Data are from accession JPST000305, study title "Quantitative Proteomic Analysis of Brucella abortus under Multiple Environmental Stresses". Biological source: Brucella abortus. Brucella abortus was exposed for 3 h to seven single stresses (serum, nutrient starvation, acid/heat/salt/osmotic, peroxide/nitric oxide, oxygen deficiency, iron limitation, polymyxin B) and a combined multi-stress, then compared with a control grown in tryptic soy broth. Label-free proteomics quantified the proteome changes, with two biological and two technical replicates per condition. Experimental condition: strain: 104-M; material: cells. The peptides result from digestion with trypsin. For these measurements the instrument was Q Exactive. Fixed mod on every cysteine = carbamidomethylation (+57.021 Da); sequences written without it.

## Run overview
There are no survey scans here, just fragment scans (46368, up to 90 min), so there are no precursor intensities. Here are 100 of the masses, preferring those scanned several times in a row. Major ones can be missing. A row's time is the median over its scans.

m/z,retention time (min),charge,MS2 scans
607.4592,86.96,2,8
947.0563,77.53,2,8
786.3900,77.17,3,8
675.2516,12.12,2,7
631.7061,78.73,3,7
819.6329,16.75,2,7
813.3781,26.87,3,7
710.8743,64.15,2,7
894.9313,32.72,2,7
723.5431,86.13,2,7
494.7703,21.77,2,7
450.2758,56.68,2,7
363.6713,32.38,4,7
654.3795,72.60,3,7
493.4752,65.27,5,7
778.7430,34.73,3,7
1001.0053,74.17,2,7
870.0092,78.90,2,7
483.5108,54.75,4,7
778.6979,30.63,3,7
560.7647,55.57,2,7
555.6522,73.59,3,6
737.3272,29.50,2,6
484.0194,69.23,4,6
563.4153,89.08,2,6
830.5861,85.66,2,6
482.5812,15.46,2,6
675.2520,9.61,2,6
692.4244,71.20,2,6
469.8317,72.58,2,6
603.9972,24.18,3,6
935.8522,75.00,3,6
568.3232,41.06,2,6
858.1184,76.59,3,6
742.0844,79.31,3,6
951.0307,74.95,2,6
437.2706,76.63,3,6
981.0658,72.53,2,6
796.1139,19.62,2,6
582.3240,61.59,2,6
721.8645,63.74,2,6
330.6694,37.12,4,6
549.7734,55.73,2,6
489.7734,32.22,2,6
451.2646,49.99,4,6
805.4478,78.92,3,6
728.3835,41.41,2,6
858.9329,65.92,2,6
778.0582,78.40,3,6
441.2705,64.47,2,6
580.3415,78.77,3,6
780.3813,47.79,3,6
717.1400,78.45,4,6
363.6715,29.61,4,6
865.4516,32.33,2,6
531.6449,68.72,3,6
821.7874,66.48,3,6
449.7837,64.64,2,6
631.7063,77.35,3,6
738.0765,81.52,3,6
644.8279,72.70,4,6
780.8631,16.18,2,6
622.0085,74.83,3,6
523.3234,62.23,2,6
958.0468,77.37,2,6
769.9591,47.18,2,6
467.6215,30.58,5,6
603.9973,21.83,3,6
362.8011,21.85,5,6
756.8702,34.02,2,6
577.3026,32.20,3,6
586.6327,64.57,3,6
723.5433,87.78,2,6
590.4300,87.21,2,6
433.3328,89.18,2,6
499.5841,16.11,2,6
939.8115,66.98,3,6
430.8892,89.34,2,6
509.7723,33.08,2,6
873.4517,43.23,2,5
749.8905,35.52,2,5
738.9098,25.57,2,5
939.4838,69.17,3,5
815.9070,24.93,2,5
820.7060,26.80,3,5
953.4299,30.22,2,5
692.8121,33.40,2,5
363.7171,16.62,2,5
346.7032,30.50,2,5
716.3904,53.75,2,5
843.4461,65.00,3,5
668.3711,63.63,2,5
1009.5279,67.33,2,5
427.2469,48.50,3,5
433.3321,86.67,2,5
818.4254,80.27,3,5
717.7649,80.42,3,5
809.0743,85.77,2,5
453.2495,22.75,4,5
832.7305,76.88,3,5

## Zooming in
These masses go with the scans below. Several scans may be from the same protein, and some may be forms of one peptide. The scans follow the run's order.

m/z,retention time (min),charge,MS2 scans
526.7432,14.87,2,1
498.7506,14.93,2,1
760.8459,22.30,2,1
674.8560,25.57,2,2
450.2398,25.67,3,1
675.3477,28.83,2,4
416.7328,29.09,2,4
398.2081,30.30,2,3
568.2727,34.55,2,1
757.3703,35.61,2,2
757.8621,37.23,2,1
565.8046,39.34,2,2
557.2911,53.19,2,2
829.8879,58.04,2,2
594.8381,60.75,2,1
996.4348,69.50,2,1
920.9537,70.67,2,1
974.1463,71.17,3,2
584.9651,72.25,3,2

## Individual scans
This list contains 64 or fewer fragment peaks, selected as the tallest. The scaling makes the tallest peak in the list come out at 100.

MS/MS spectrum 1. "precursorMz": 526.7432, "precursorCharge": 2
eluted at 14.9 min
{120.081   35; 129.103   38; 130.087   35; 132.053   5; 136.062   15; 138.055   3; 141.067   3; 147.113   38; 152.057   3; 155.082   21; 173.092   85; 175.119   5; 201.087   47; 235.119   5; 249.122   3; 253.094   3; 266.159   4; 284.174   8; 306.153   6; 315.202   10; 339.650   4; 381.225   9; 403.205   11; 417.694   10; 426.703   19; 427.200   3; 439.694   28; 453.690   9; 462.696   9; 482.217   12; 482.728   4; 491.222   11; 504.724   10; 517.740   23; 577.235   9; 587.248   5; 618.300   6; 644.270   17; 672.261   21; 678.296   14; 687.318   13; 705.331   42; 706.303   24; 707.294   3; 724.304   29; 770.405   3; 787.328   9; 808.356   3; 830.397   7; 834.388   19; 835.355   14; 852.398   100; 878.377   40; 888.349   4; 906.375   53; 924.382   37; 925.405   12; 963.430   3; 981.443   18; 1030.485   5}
Fragment annotation: no ion series assigned
Best candidate: no confident match

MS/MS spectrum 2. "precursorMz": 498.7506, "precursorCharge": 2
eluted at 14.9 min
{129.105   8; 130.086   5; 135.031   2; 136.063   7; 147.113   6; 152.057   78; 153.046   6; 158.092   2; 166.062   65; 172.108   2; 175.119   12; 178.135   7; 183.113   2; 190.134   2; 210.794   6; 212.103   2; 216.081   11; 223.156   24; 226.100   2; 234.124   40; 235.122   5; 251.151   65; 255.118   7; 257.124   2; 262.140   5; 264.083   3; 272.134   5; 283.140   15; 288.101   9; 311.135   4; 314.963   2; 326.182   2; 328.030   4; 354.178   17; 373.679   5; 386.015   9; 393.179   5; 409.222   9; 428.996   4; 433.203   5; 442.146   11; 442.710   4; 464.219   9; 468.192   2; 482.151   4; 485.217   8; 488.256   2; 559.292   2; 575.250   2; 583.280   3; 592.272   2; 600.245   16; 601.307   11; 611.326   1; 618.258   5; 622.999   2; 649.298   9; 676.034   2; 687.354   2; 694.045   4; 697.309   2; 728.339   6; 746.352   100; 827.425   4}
Fragment annotation:
  147.113 y(1) +K
  262.140 y(2) +D
  393.179 y(3) +M
  464.219 y(4) +A
  592.272 y(5) +Q
  649.298 y(6) +G
  746.352 y(7) +P
  373.679 y(7)^2
  251.151 b(2) +IH
  130.086 y(1)-NH3
  575.250 y(5)-NH3
  728.339 y(7)-H2O
  433.203 y(8)-H2O^2
  223.156 a(2)
  257.124 int. GQA
  283.140 int. PGQ
  354.178 int. PGQA
  485.217 int. PGQAM
  600.245 int. PGQAMD
Best candidate: IHPGQAMDK
ID confidence: high, 99%
Runners-up: none found
Source protein: Glutamine synthetase (glnA, Q57DC5)

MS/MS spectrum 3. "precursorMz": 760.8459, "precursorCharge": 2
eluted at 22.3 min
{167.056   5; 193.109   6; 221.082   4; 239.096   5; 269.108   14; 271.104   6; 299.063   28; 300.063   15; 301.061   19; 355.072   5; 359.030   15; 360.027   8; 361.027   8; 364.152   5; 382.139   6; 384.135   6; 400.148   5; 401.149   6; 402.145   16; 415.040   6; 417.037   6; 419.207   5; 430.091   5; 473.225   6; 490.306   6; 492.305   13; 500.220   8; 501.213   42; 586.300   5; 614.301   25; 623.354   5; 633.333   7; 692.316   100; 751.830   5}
Fragment annotation: no ion series assigned
Best candidate: no confident match

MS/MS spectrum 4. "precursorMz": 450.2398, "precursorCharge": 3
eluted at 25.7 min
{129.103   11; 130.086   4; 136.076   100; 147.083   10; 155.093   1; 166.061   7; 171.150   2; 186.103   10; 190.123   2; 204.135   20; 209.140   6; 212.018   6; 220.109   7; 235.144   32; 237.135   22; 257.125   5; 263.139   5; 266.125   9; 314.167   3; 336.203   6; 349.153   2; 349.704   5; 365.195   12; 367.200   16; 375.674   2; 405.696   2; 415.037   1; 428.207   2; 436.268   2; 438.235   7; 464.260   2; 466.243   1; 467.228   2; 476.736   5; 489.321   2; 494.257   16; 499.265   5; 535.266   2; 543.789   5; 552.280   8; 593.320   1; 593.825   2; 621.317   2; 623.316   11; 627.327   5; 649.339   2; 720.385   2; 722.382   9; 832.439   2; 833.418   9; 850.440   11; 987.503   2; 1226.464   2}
Fragment annotation:
  204.135 y(2) +GK
  367.200 y(3) +Y
  438.235 y(4) +A
  552.280 y(5) +N
  623.316 y(6) +A
  722.382 y(7) +V
  850.440 y(8) +Q
  987.503 y(9) +H
  494.257 y(9)^2
  543.789 y(10)^2 +V
  593.320 y(11)^2 +V
  263.139 b(2) +YV
  499.265 b(4) +VH
  627.327 b(5) +Q
  314.167 b(5)^2
  129.103 y(1)-H2O
  130.086 y(1)-NH3
  833.418 y(8)-NH3
  235.144 a(2)
  209.140 int. VH-CO
  237.135 int. VH
  257.125 int. ANA
  266.125 int. HQ
  336.203 int. VVH
  349.153 int. NAY
  365.195 int. VHQ
  464.260 int. VVHQ
  136.076 immonium Y
  593.825 y(11)^2 M+1
Best candidate: YVVHQVANAYGK
ID confidence: high, 99%
Runners-up: none found
Source protein: Glutamine synthetase (glnA, Q57DC5)

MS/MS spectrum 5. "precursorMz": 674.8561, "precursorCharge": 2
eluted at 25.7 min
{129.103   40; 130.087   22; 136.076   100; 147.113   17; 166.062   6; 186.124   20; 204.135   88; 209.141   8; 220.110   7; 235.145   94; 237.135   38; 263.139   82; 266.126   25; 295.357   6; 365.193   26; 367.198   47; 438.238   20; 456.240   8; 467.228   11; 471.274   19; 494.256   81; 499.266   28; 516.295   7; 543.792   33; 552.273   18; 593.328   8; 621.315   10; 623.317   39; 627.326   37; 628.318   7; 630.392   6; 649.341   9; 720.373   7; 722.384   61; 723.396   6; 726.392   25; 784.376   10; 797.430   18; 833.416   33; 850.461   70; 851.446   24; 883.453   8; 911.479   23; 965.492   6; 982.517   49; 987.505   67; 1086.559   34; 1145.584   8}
Same neutral mass as scan 4, in a different charge state and at about the same time. Recurring here: scan 4's y(4), y(5), y(6), y(7), y(9), y(9)^2, y(10)^2 and y(11)^2.
Fragment annotation:
  147.113 y(1) +K
  204.135 y(2) +G
  367.198 y(3) +Y
  438.238 y(4) +A
  552.273 y(5) +N
  623.317 y(6) +A
  722.384 y(7) +V
  987.505 y(9) +HQ
  494.256 y(9)^2
  1086.559 y(10) +V
  543.792 y(10)^2
  593.328 y(11)^2 +V
  263.139 b(2) +YV
  499.266 b(4) +VH
  627.326 b(5) +Q
  726.392 b(6) +V
  797.430 b(7) +A
  911.479 b(8) +N
  456.240 b(8)^2
  982.517 b(9) +A
  1145.584 b(10) +Y
  129.103 y(1)-H2O
  130.087 y(1)-NH3
  186.124 y(2)-H2O
  833.416 y(8)-NH3
  965.492 b(9)-NH3
  235.145 a(2)
  471.274 a(4)
  209.141 int. VH-CO
  237.135 int. VH
  266.126 int. HQ
  365.193 int. VHQ
  136.076 immonium Y
Best candidate: YVVHQVANAYGK
ID confidence: high, 99%
Runners-up: none found
Source protein: Glutamine synthetase (glnA, Q57DC5)

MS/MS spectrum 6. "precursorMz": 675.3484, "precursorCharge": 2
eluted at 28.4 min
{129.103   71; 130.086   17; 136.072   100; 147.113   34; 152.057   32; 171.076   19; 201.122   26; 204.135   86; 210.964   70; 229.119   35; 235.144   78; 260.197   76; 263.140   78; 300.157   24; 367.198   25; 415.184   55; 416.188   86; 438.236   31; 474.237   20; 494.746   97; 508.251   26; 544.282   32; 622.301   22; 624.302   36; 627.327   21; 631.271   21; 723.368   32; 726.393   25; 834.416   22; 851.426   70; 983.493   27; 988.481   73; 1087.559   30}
Relative to scan 5, this peptide measures about 0.98 Da heavier. Shared peaks include that scan's b(2), b(5), b(6), y(1), y(2), y(3) and y(4). Shifted by that mass, divided by the ion's charge: that scan's b(9) to 983.493, y(6) to 624.302, y(7) to 723.368, y(9) to 988.481, y(9)^2 to 494.746.
Fragment annotation:
  147.113 y(1) +K
  204.135 y(2) +G
  367.198 y(3) +Y
  438.236 y(4) +A
  624.302 y(6) +AN[Deamidated]
  723.368 y(7) +V
  851.426 y(8) +Q
  988.481 y(9) +H
  494.746 y(9)^2
  1087.559 y(10) +V
  544.282 y(10)^2
  263.140 b(2) +YV
  627.327 b(5) +VHQ
  726.393 b(6) +V
  983.493 b(9) +AN[Deamidated]A
  129.103 y(1)-H2O
  130.086 y(1)-NH3
  235.144 a(2)
Best candidate: YVVHQVAN[Deamidated]AYGK
ID confidence: fairly high, 95%
Runners-up: none found
Source protein: Glutamine synthetase (glnA, Q57DC5)

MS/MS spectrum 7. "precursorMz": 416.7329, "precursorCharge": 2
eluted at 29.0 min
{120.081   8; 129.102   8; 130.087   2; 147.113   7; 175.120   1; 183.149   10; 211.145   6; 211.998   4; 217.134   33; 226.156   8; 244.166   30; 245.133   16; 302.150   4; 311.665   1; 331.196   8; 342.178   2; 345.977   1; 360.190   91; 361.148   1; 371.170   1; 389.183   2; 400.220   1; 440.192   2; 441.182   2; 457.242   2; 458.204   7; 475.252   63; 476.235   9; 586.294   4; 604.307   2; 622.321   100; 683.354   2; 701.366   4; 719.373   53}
Fragment annotation:
  147.113 y(1) +K
  244.166 y(2) +P
  331.196 y(3) +S
  475.252 y(5) +GS
  622.321 y(6) +F
  311.665 y(6)^2
  719.373 y(7) +P
  360.190 y(7)^2
  211.145 b(2) +IP
  129.102 y(1)-H2O
  130.087 y(1)-NH3
  226.156 y(2)-H2O
  400.220 y(4)-H2O
  457.242 y(5)-H2O
  604.307 y(6)-H2O
  701.366 y(7)-H2O
  183.149 a(2)
  302.150 int. PFG
  389.183 int. PFGS
  120.081 immonium F
Best candidate: IPFGSSPK
ID confidence: high, 99%
Runners-up: none found
Source protein: Glutamine synthetase (glnA, Q57DC5)

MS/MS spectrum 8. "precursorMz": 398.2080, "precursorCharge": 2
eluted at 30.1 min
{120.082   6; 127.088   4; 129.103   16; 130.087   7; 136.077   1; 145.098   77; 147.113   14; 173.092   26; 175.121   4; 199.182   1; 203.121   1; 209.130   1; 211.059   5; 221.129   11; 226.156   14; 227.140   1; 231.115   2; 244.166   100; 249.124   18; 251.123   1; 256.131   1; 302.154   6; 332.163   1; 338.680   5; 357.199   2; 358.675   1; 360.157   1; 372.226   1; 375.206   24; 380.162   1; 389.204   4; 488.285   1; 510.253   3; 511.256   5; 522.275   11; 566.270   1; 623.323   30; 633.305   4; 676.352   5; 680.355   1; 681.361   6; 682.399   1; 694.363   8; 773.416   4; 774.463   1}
Fragment annotation:
  147.113 y(1) +K
  244.166 y(2) +P
  375.206 y(3) +M
  522.275 y(4) +F
  623.323 y(5) +T
  694.363 y(6) +A
  173.092 b(2) +TA
  129.103 y(1)-H2O
  130.087 y(1)-NH3
  226.156 y(2)-H2O
  227.140 y(2)-NH3
  357.199 y(3)-H2O
  676.352 y(6)-H2O
  338.680 y(6)-H2O^2
  256.131 b(3)-H2O
  145.098 a(2)
  389.204 precursor-H2O^2
  221.129 int. TF-CO
  231.115 int. TF-H2O
  249.124 int. TF
  380.162 int. TFM
  120.082 immonium F
Best candidate: TATFMPK
ID confidence: high, 99%
Runners-up: none found
Source protein: Glutamine synthetase (glnA, Q57DC5)

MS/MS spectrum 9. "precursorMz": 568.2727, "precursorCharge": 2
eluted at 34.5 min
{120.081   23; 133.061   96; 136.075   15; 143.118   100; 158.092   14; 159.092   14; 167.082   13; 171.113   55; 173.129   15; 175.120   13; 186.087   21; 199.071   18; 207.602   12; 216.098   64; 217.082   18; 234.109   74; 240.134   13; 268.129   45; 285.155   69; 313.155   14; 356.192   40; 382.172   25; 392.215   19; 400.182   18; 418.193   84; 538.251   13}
Fragment annotation:
  133.061 y(1) +N
  234.109 y(2) +T
  418.193 y(4) +PS
  171.113 b(2) +AV
  285.155 b(3) +N
  356.192 b(4) +A
  216.098 y(2)-H2O
  217.082 y(2)-NH3
  400.182 y(4)-H2O
  268.129 b(3)-NH3
  143.118 a(2)
  158.092 int. NA-CO
  186.087 int. NA
  120.081 immonium F
Best candidate: AVNAFTNPSTN
ID confidence: high, 99%
Runners-up: none found
Source protein: Glutamine synthetase (glnA, Q57DC5)

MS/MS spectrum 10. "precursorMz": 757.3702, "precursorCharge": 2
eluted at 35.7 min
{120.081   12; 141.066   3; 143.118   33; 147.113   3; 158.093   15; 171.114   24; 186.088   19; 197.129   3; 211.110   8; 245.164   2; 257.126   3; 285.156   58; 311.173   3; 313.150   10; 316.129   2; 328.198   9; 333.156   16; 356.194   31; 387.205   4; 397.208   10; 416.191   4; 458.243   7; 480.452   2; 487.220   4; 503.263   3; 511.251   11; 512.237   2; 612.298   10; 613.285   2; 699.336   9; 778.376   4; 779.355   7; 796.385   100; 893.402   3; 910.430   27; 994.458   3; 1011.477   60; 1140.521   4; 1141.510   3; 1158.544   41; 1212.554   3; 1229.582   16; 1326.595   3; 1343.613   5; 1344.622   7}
Relative to scan 9, this peptide measures about 378.19 Da heavier. Recurring here: that scan's b(2), b(3) and b(4). Shifted by that mass: scan 9's y(1) to 511.251 (y(4) here), y(2) to 612.298 (y(5) here), y(4) to 796.385 (y(7) here).
Fragment annotation:
  147.113 y(1) +K
  397.208 y(3) +SY
  511.251 y(4) +N
  612.298 y(5) +T
  699.336 y(6) +S
  796.385 y(7) +P
  910.430 y(8) +N
  1011.477 y(9) +T
  1158.544 y(10) +F
  1229.582 y(11) +A
  1343.613 y(12) +N
  171.114 b(2) +AV
  285.156 b(3) +N
  356.194 b(4) +A
  503.263 b(5) +F
  778.376 y(7)-H2O
  779.355 y(7)-NH3
  893.402 y(8)-NH3
  994.458 y(9)-NH3
  1141.510 y(10)-NH3
  1212.554 y(11)-NH3
  1326.595 y(12)-NH3
  143.118 a(2)
  328.198 a(4)
  158.093 int. NA-CO
  186.088 int. NA
  313.150 int. TNP
  333.156 int. NAF
  120.081 immonium F
  1344.622 y(12) M+1
Best candidate: AVNAFTNPSTNSYK
ID confidence: high, 99%
Runners-up: none found
Source protein: Glutamine synthetase (glnA, Q57DC5)

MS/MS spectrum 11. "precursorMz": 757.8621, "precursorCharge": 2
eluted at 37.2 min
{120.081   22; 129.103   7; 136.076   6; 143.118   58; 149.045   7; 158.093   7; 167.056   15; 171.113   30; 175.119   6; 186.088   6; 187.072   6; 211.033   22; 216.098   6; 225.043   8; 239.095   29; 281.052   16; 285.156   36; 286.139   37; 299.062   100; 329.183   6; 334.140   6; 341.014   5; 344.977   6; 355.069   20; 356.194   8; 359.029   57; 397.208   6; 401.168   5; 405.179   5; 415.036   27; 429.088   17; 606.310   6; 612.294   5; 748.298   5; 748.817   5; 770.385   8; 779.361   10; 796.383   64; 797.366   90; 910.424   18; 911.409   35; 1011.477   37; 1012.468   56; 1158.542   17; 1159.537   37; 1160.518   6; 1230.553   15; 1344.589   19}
Compared with scan 10, the neutral mass is about 0.98 Da heavier. The peaks in common include that scan's b(2), b(3), b(4), y(3), y(5) and y(7). Shifted by that mass: scan 10's y(8) to 911.409, y(9) to 1012.468, y(10) to 1159.537, y(11) to 1230.553, y(12) to 1344.589.
Fragment annotation:
  397.208 y(3) +SYK
  612.294 y(5) +TN
  796.383 y(7) +PS
  911.409 y(8) +N[Deamidated]
  1012.468 y(9) +T
  1159.537 y(10) +F
  1230.553 y(11) +A
  1344.589 y(12) +N
  171.113 b(2) +AV
  285.156 b(3) +N
  356.194 b(4) +A
  129.103 y(1)-H2O
  779.361 y(7)-NH3
  143.118 a(2)
  286.139 int. PST
  401.168 int. TN[Deamidated]PS
  120.081 immonium F
  136.076 immonium Y
Best candidate: AVNAFTN[Deamidated]PSTNSYK
ID confidence: medium, 65%
Runners-up: AVNAFTNPSTN[Deamidated]SYK (very low, 20%)
Source protein: Glutamine synthetase (glnA, Q57DC5)

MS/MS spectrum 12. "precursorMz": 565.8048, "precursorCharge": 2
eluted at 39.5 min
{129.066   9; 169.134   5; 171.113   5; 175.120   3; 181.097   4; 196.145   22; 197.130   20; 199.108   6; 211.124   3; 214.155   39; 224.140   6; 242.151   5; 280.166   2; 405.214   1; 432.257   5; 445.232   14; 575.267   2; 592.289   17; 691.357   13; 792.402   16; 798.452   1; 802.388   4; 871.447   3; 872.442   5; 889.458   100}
Fragment annotation:
  175.120 y(1) +R
  432.257 y(4) +GSL
  592.289 y(5) +C
  691.357 y(6) +V
  792.402 y(7) +T
  889.458 y(8) +P
  445.232 y(8)^2
  242.151 b(2) +QI
  575.267 y(5)-NH3
  871.447 y(8)-H2O
  224.140 b(2)-H2O
  214.155 a(2)
  171.113 int. PT-CO
  181.097 int. PT-H2O
  199.108 int. PT
Best candidate: QIPTVCGSLR
ID confidence: high, 99%
Runners-up: none found
Source protein: Glutamine synthetase (glnA, Q57DC5)

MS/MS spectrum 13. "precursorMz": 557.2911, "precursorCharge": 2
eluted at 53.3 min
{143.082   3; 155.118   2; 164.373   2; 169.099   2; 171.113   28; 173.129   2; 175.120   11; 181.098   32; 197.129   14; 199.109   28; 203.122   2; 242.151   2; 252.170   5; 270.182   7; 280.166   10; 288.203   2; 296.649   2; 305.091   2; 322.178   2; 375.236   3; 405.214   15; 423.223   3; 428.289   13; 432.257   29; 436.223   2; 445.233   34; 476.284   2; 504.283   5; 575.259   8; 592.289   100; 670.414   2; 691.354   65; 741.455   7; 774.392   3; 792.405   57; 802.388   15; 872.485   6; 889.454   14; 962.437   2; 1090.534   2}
Relative to scan 12, the neutral mass is about 17.03 Da lighter. The peaks in common include that scan's y(1), y(4), y(5), y(6), y(7), y(8) and y(8)^2.
Fragment annotation:
  175.120 y(1) +R
  288.203 y(2) +L
  375.236 y(3) +S
  432.257 y(4) +G
  592.289 y(5) +C
  296.649 y(5)^2
  691.354 y(6) +V
  792.405 y(7) +T
  889.454 y(8) +P
  445.233 y(8)^2
  322.178 b(3) +[Gln->pyro-Glu]-QIP
  423.223 b(4) +T
  575.259 y(5)-NH3
  774.392 y(7)-H2O
  436.223 y(8)-H2O^2
  405.214 b(4)-H2O
  504.283 b(5)-H2O
  197.129 a(2)
  171.113 int. PT-CO
  181.098 int. PT-H2O
  199.109 int. PT
  305.091 int. CGS
Best candidate: [Gln->pyro-Glu]-QIPTVCGSLR
ID confidence: high, 99%
Runners-up: none found
Source protein: Glutamine synthetase (glnA, Q57DC5)
Apparently also in the isolation window: AAVMAELPALK [z=2] - b(2) 143.082, b(3) 242.151, y(4) 428.289, y(6) 670.414, y(7) 741.455

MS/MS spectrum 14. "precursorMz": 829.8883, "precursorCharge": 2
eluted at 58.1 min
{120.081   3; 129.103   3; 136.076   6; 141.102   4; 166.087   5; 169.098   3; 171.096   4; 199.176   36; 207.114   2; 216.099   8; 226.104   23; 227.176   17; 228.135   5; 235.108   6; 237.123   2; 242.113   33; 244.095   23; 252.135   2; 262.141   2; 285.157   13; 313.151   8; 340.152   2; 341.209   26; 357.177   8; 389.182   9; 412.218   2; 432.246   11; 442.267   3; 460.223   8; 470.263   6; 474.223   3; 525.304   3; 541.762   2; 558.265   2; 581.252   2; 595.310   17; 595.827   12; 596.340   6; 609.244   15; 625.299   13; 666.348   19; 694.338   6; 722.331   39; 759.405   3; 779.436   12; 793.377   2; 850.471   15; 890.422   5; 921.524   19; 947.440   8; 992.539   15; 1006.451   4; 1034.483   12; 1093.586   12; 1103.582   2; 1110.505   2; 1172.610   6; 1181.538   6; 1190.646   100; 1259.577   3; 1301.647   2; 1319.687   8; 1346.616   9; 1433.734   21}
Fragment annotation: no ion series assigned
Best candidate: not identified

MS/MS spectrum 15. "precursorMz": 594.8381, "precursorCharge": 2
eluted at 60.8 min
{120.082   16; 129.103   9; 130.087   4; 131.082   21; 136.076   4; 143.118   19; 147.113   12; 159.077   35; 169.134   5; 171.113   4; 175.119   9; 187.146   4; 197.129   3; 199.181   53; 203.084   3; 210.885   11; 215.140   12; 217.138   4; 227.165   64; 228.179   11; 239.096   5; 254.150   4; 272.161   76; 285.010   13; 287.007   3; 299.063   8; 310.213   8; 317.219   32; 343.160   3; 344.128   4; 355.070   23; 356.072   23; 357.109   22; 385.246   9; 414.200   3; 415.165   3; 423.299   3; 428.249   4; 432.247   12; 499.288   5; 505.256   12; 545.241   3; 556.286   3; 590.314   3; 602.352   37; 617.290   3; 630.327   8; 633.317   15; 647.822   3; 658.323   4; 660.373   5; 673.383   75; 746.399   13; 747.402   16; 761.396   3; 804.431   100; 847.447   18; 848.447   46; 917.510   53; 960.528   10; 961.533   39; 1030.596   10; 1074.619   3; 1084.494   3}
Fragment annotation:
  147.113 y(1) +K
  317.219 y(3) +GI
  432.247 y(4) +D
  602.352 y(6) +GL
  673.383 y(7) +A
  804.431 y(8) +M
  917.510 y(9) +L
  1030.596 y(10) +L
  159.077 b(2) +SA
  272.161 b(3) +L
  385.246 b(4) +L
  129.103 y(1)-H2O
  130.087 y(1)-NH3
  254.150 b(3)-H2O
  131.082 a(2)
  143.118 int. GL-CO
  171.113 int. GL
  203.084 int. MA
  343.160 int. GLDG
Best candidate: SALLMAGLDGIK
ID confidence: high, 99%
Runners-up: none found
Source protein: Glutamine synthetase (glnA, Q57DC5)

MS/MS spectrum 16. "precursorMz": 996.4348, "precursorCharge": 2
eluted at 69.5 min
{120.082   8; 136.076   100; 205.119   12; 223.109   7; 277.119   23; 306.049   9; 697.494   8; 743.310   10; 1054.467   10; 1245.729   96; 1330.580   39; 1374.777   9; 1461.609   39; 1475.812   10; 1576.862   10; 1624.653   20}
Fragment annotation:
  205.119 y(2) +SV
  277.119 b(2) +FE
  743.310 b(6)
  1330.580 b(11)
  1461.609 b(12) +M
  1624.653 b(13) +Y
  120.082 immonium F
  136.076 immonium Y
Best candidate: FEMTPHPVEFDMYYSV
ID confidence: fairly high, 90%
Runners-up: none found
Source protein: Glutamine synthetase (glnA, Q57DC5)

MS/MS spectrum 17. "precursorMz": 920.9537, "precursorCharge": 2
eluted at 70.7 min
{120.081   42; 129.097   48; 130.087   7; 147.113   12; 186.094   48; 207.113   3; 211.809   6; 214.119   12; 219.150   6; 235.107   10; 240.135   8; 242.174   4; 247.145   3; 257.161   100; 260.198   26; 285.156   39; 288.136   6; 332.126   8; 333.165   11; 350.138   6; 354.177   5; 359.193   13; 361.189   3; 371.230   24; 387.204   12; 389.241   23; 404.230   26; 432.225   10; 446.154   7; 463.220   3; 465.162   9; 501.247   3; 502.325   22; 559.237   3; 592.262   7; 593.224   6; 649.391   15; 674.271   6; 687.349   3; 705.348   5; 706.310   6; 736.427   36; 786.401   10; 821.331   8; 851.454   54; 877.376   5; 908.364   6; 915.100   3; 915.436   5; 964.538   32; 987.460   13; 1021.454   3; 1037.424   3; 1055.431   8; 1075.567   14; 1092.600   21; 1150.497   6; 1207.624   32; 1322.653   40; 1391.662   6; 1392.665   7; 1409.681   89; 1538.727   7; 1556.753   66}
Fragment annotation:
  147.113 y(1) +K
  260.198 y(2) +L
  389.241 y(3) +E
  502.325 y(4) +I
  649.391 y(5) +F
  736.427 y(6) +S
  851.454 y(7) +D
  964.538 y(8) +I
  1092.600 y(9) +Q
  1207.624 y(10) +D
  1322.653 y(11) +D
  1409.681 y(12) +S
  705.348 y(12)^2
  1556.753 y(13) +F
  285.156 b(4)
  432.225 b(5) +F
  877.376 b(9)
  130.087 y(1)-NH3
  371.230 y(3)-H2O
  1075.567 y(9)-NH3
  1391.662 y(12)-H2O
  1392.665 y(12)-NH3
  501.247 b(6)-H2O
  257.161 a(4)
  404.230 a(5)
  207.113 int. FS-CO
  214.119 int. GGV
  219.150 int. VF-CO
  235.107 int. FS
  247.145 int. VF
  332.126 int. FSD-H2O
  350.138 int. FSD
  361.189 int. GGVF
  446.154 int. SDDQ
  463.220 int. IDSF
  465.162 int. FSDD
  120.081 immonium F
Best candidate: AGGVFSDDQIDSFIELK
ID confidence: high, 99%
Runners-up: none found
Source protein: Glutamine synthetase (glnA, Q57DC5)

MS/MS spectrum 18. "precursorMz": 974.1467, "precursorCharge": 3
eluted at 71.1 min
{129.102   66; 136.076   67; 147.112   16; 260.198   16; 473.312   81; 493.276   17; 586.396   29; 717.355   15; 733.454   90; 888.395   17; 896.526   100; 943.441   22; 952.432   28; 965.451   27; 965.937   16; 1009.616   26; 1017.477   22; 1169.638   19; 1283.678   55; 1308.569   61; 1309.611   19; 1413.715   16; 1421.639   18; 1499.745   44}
Fragment annotation:
  147.112 y(1) +K
  260.198 y(2) +I
  473.312 y(5) +GGV
  586.396 y(6) +I
  733.454 y(7) +F
  896.526 y(8) +Y
  1009.616 y(9) +L
  1169.638 y(10) +C
  1283.678 y(11) +N
  1499.745 y(13) +SE
  717.355 b(7)
  1017.477 b(10) +GNE
  1308.569 b(13) +YAG
  129.102 y(1)-H2O
  136.076 immonium Y
Best candidate: DGKPTFAGNEYAGLSENCLYFIGGVIK
ID confidence: high, 99%
Runners-up: none found
Source protein: Glutamine synthetase (glnA, Q57DC5)

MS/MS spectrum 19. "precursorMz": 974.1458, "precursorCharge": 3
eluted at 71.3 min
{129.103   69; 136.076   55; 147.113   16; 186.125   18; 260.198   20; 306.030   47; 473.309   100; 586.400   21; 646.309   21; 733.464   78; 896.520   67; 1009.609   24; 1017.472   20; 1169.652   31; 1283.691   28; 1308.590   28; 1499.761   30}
The same precursor as scan 18 and at about the same time. The peaks in common include that scan's y(5), y(6), y(7), y(8), y(9), y(10), y(11) and y(13).
Fragment annotation:
  147.113 y(1) +K
  260.198 y(2) +I
  473.309 y(5) +GGV
  586.400 y(6) +I
  733.464 y(7) +F
  896.520 y(8) +Y
  1009.609 y(9) +L
  1169.652 y(10) +C
  1283.691 y(11) +N
  1499.761 y(13) +SE
  1017.472 b(10)
  1308.590 b(13) +YAG
  129.103 y(1)-H2O
  186.125 int. GK
  136.076 immonium Y
Best candidate: DGKPTFAGNEYAGLSENCLYFIGGVIK
ID confidence: high, 99%
Runners-up: none found
Source protein: Glutamine synthetase (glnA, Q57DC5)

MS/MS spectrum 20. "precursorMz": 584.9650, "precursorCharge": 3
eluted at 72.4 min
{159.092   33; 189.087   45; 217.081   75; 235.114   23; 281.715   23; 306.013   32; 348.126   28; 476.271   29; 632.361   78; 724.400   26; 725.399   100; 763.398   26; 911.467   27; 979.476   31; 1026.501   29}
Fragment annotation:
  476.271 y(4)
  632.361 y(6) +GV
  763.398 y(7) +M
  979.476 y(9) +SE
  217.081 b(2) +SE
  348.126 b(3) +M
  189.087 a(2)
Best candidate: SEMLTVLSEMGVTVEK
ID confidence: fairly high, 90%
Runners-up: none found
Source protein: Glutamine synthetase (glnA, Q57DC5)

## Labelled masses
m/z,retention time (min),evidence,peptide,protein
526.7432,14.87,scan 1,unlabelled,-
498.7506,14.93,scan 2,IHPGQAMDK,glnA
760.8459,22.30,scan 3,unlabelled,-
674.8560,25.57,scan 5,YVVHQVANAYGK,glnA
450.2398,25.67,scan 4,YVVHQVANAYGK,glnA
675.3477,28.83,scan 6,YVVHQVAN[Deamidated]AYGK,glnA
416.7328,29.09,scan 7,IPFGSSPK,glnA
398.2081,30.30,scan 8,TATFMPK,glnA
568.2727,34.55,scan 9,AVNAFTNPSTN,glnA
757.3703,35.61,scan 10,AVNAFTNPSTNSYK,glnA
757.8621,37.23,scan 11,AVNAFTN[Deamidated]PSTNSYK (site uncertain),glnA
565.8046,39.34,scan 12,QIPTVCGSLR,glnA
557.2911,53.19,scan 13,[Gln->pyro-Glu]-QIPTVCGSLR,glnA
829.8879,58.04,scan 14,unlabelled,-
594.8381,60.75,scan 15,SALLMAGLDGIK,glnA
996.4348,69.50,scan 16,FEMTPHPVEFDMYYSV,glnA
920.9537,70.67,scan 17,AGGVFSDDQIDSFIELK,glnA
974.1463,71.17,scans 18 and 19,DGKPTFAGNEYAGLSENCLYFIGGVIK,glnA
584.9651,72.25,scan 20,SEMLTVLSEMGVTVEK,glnA

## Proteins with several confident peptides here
- Scans 2, 4, 5, 6, 7, 8, 9, 10, 11, 12, 13, 15, 16, 17, 18, 19 and 20: 12 peptides of Glutamine synthetase (glnA, Q57DC5). These scans cover residues 195-210, 241-259, 278-304, 308-321, 346-353, 373-384, 387-395, 407-416, 431-447 and 454-469 of its 469 residues.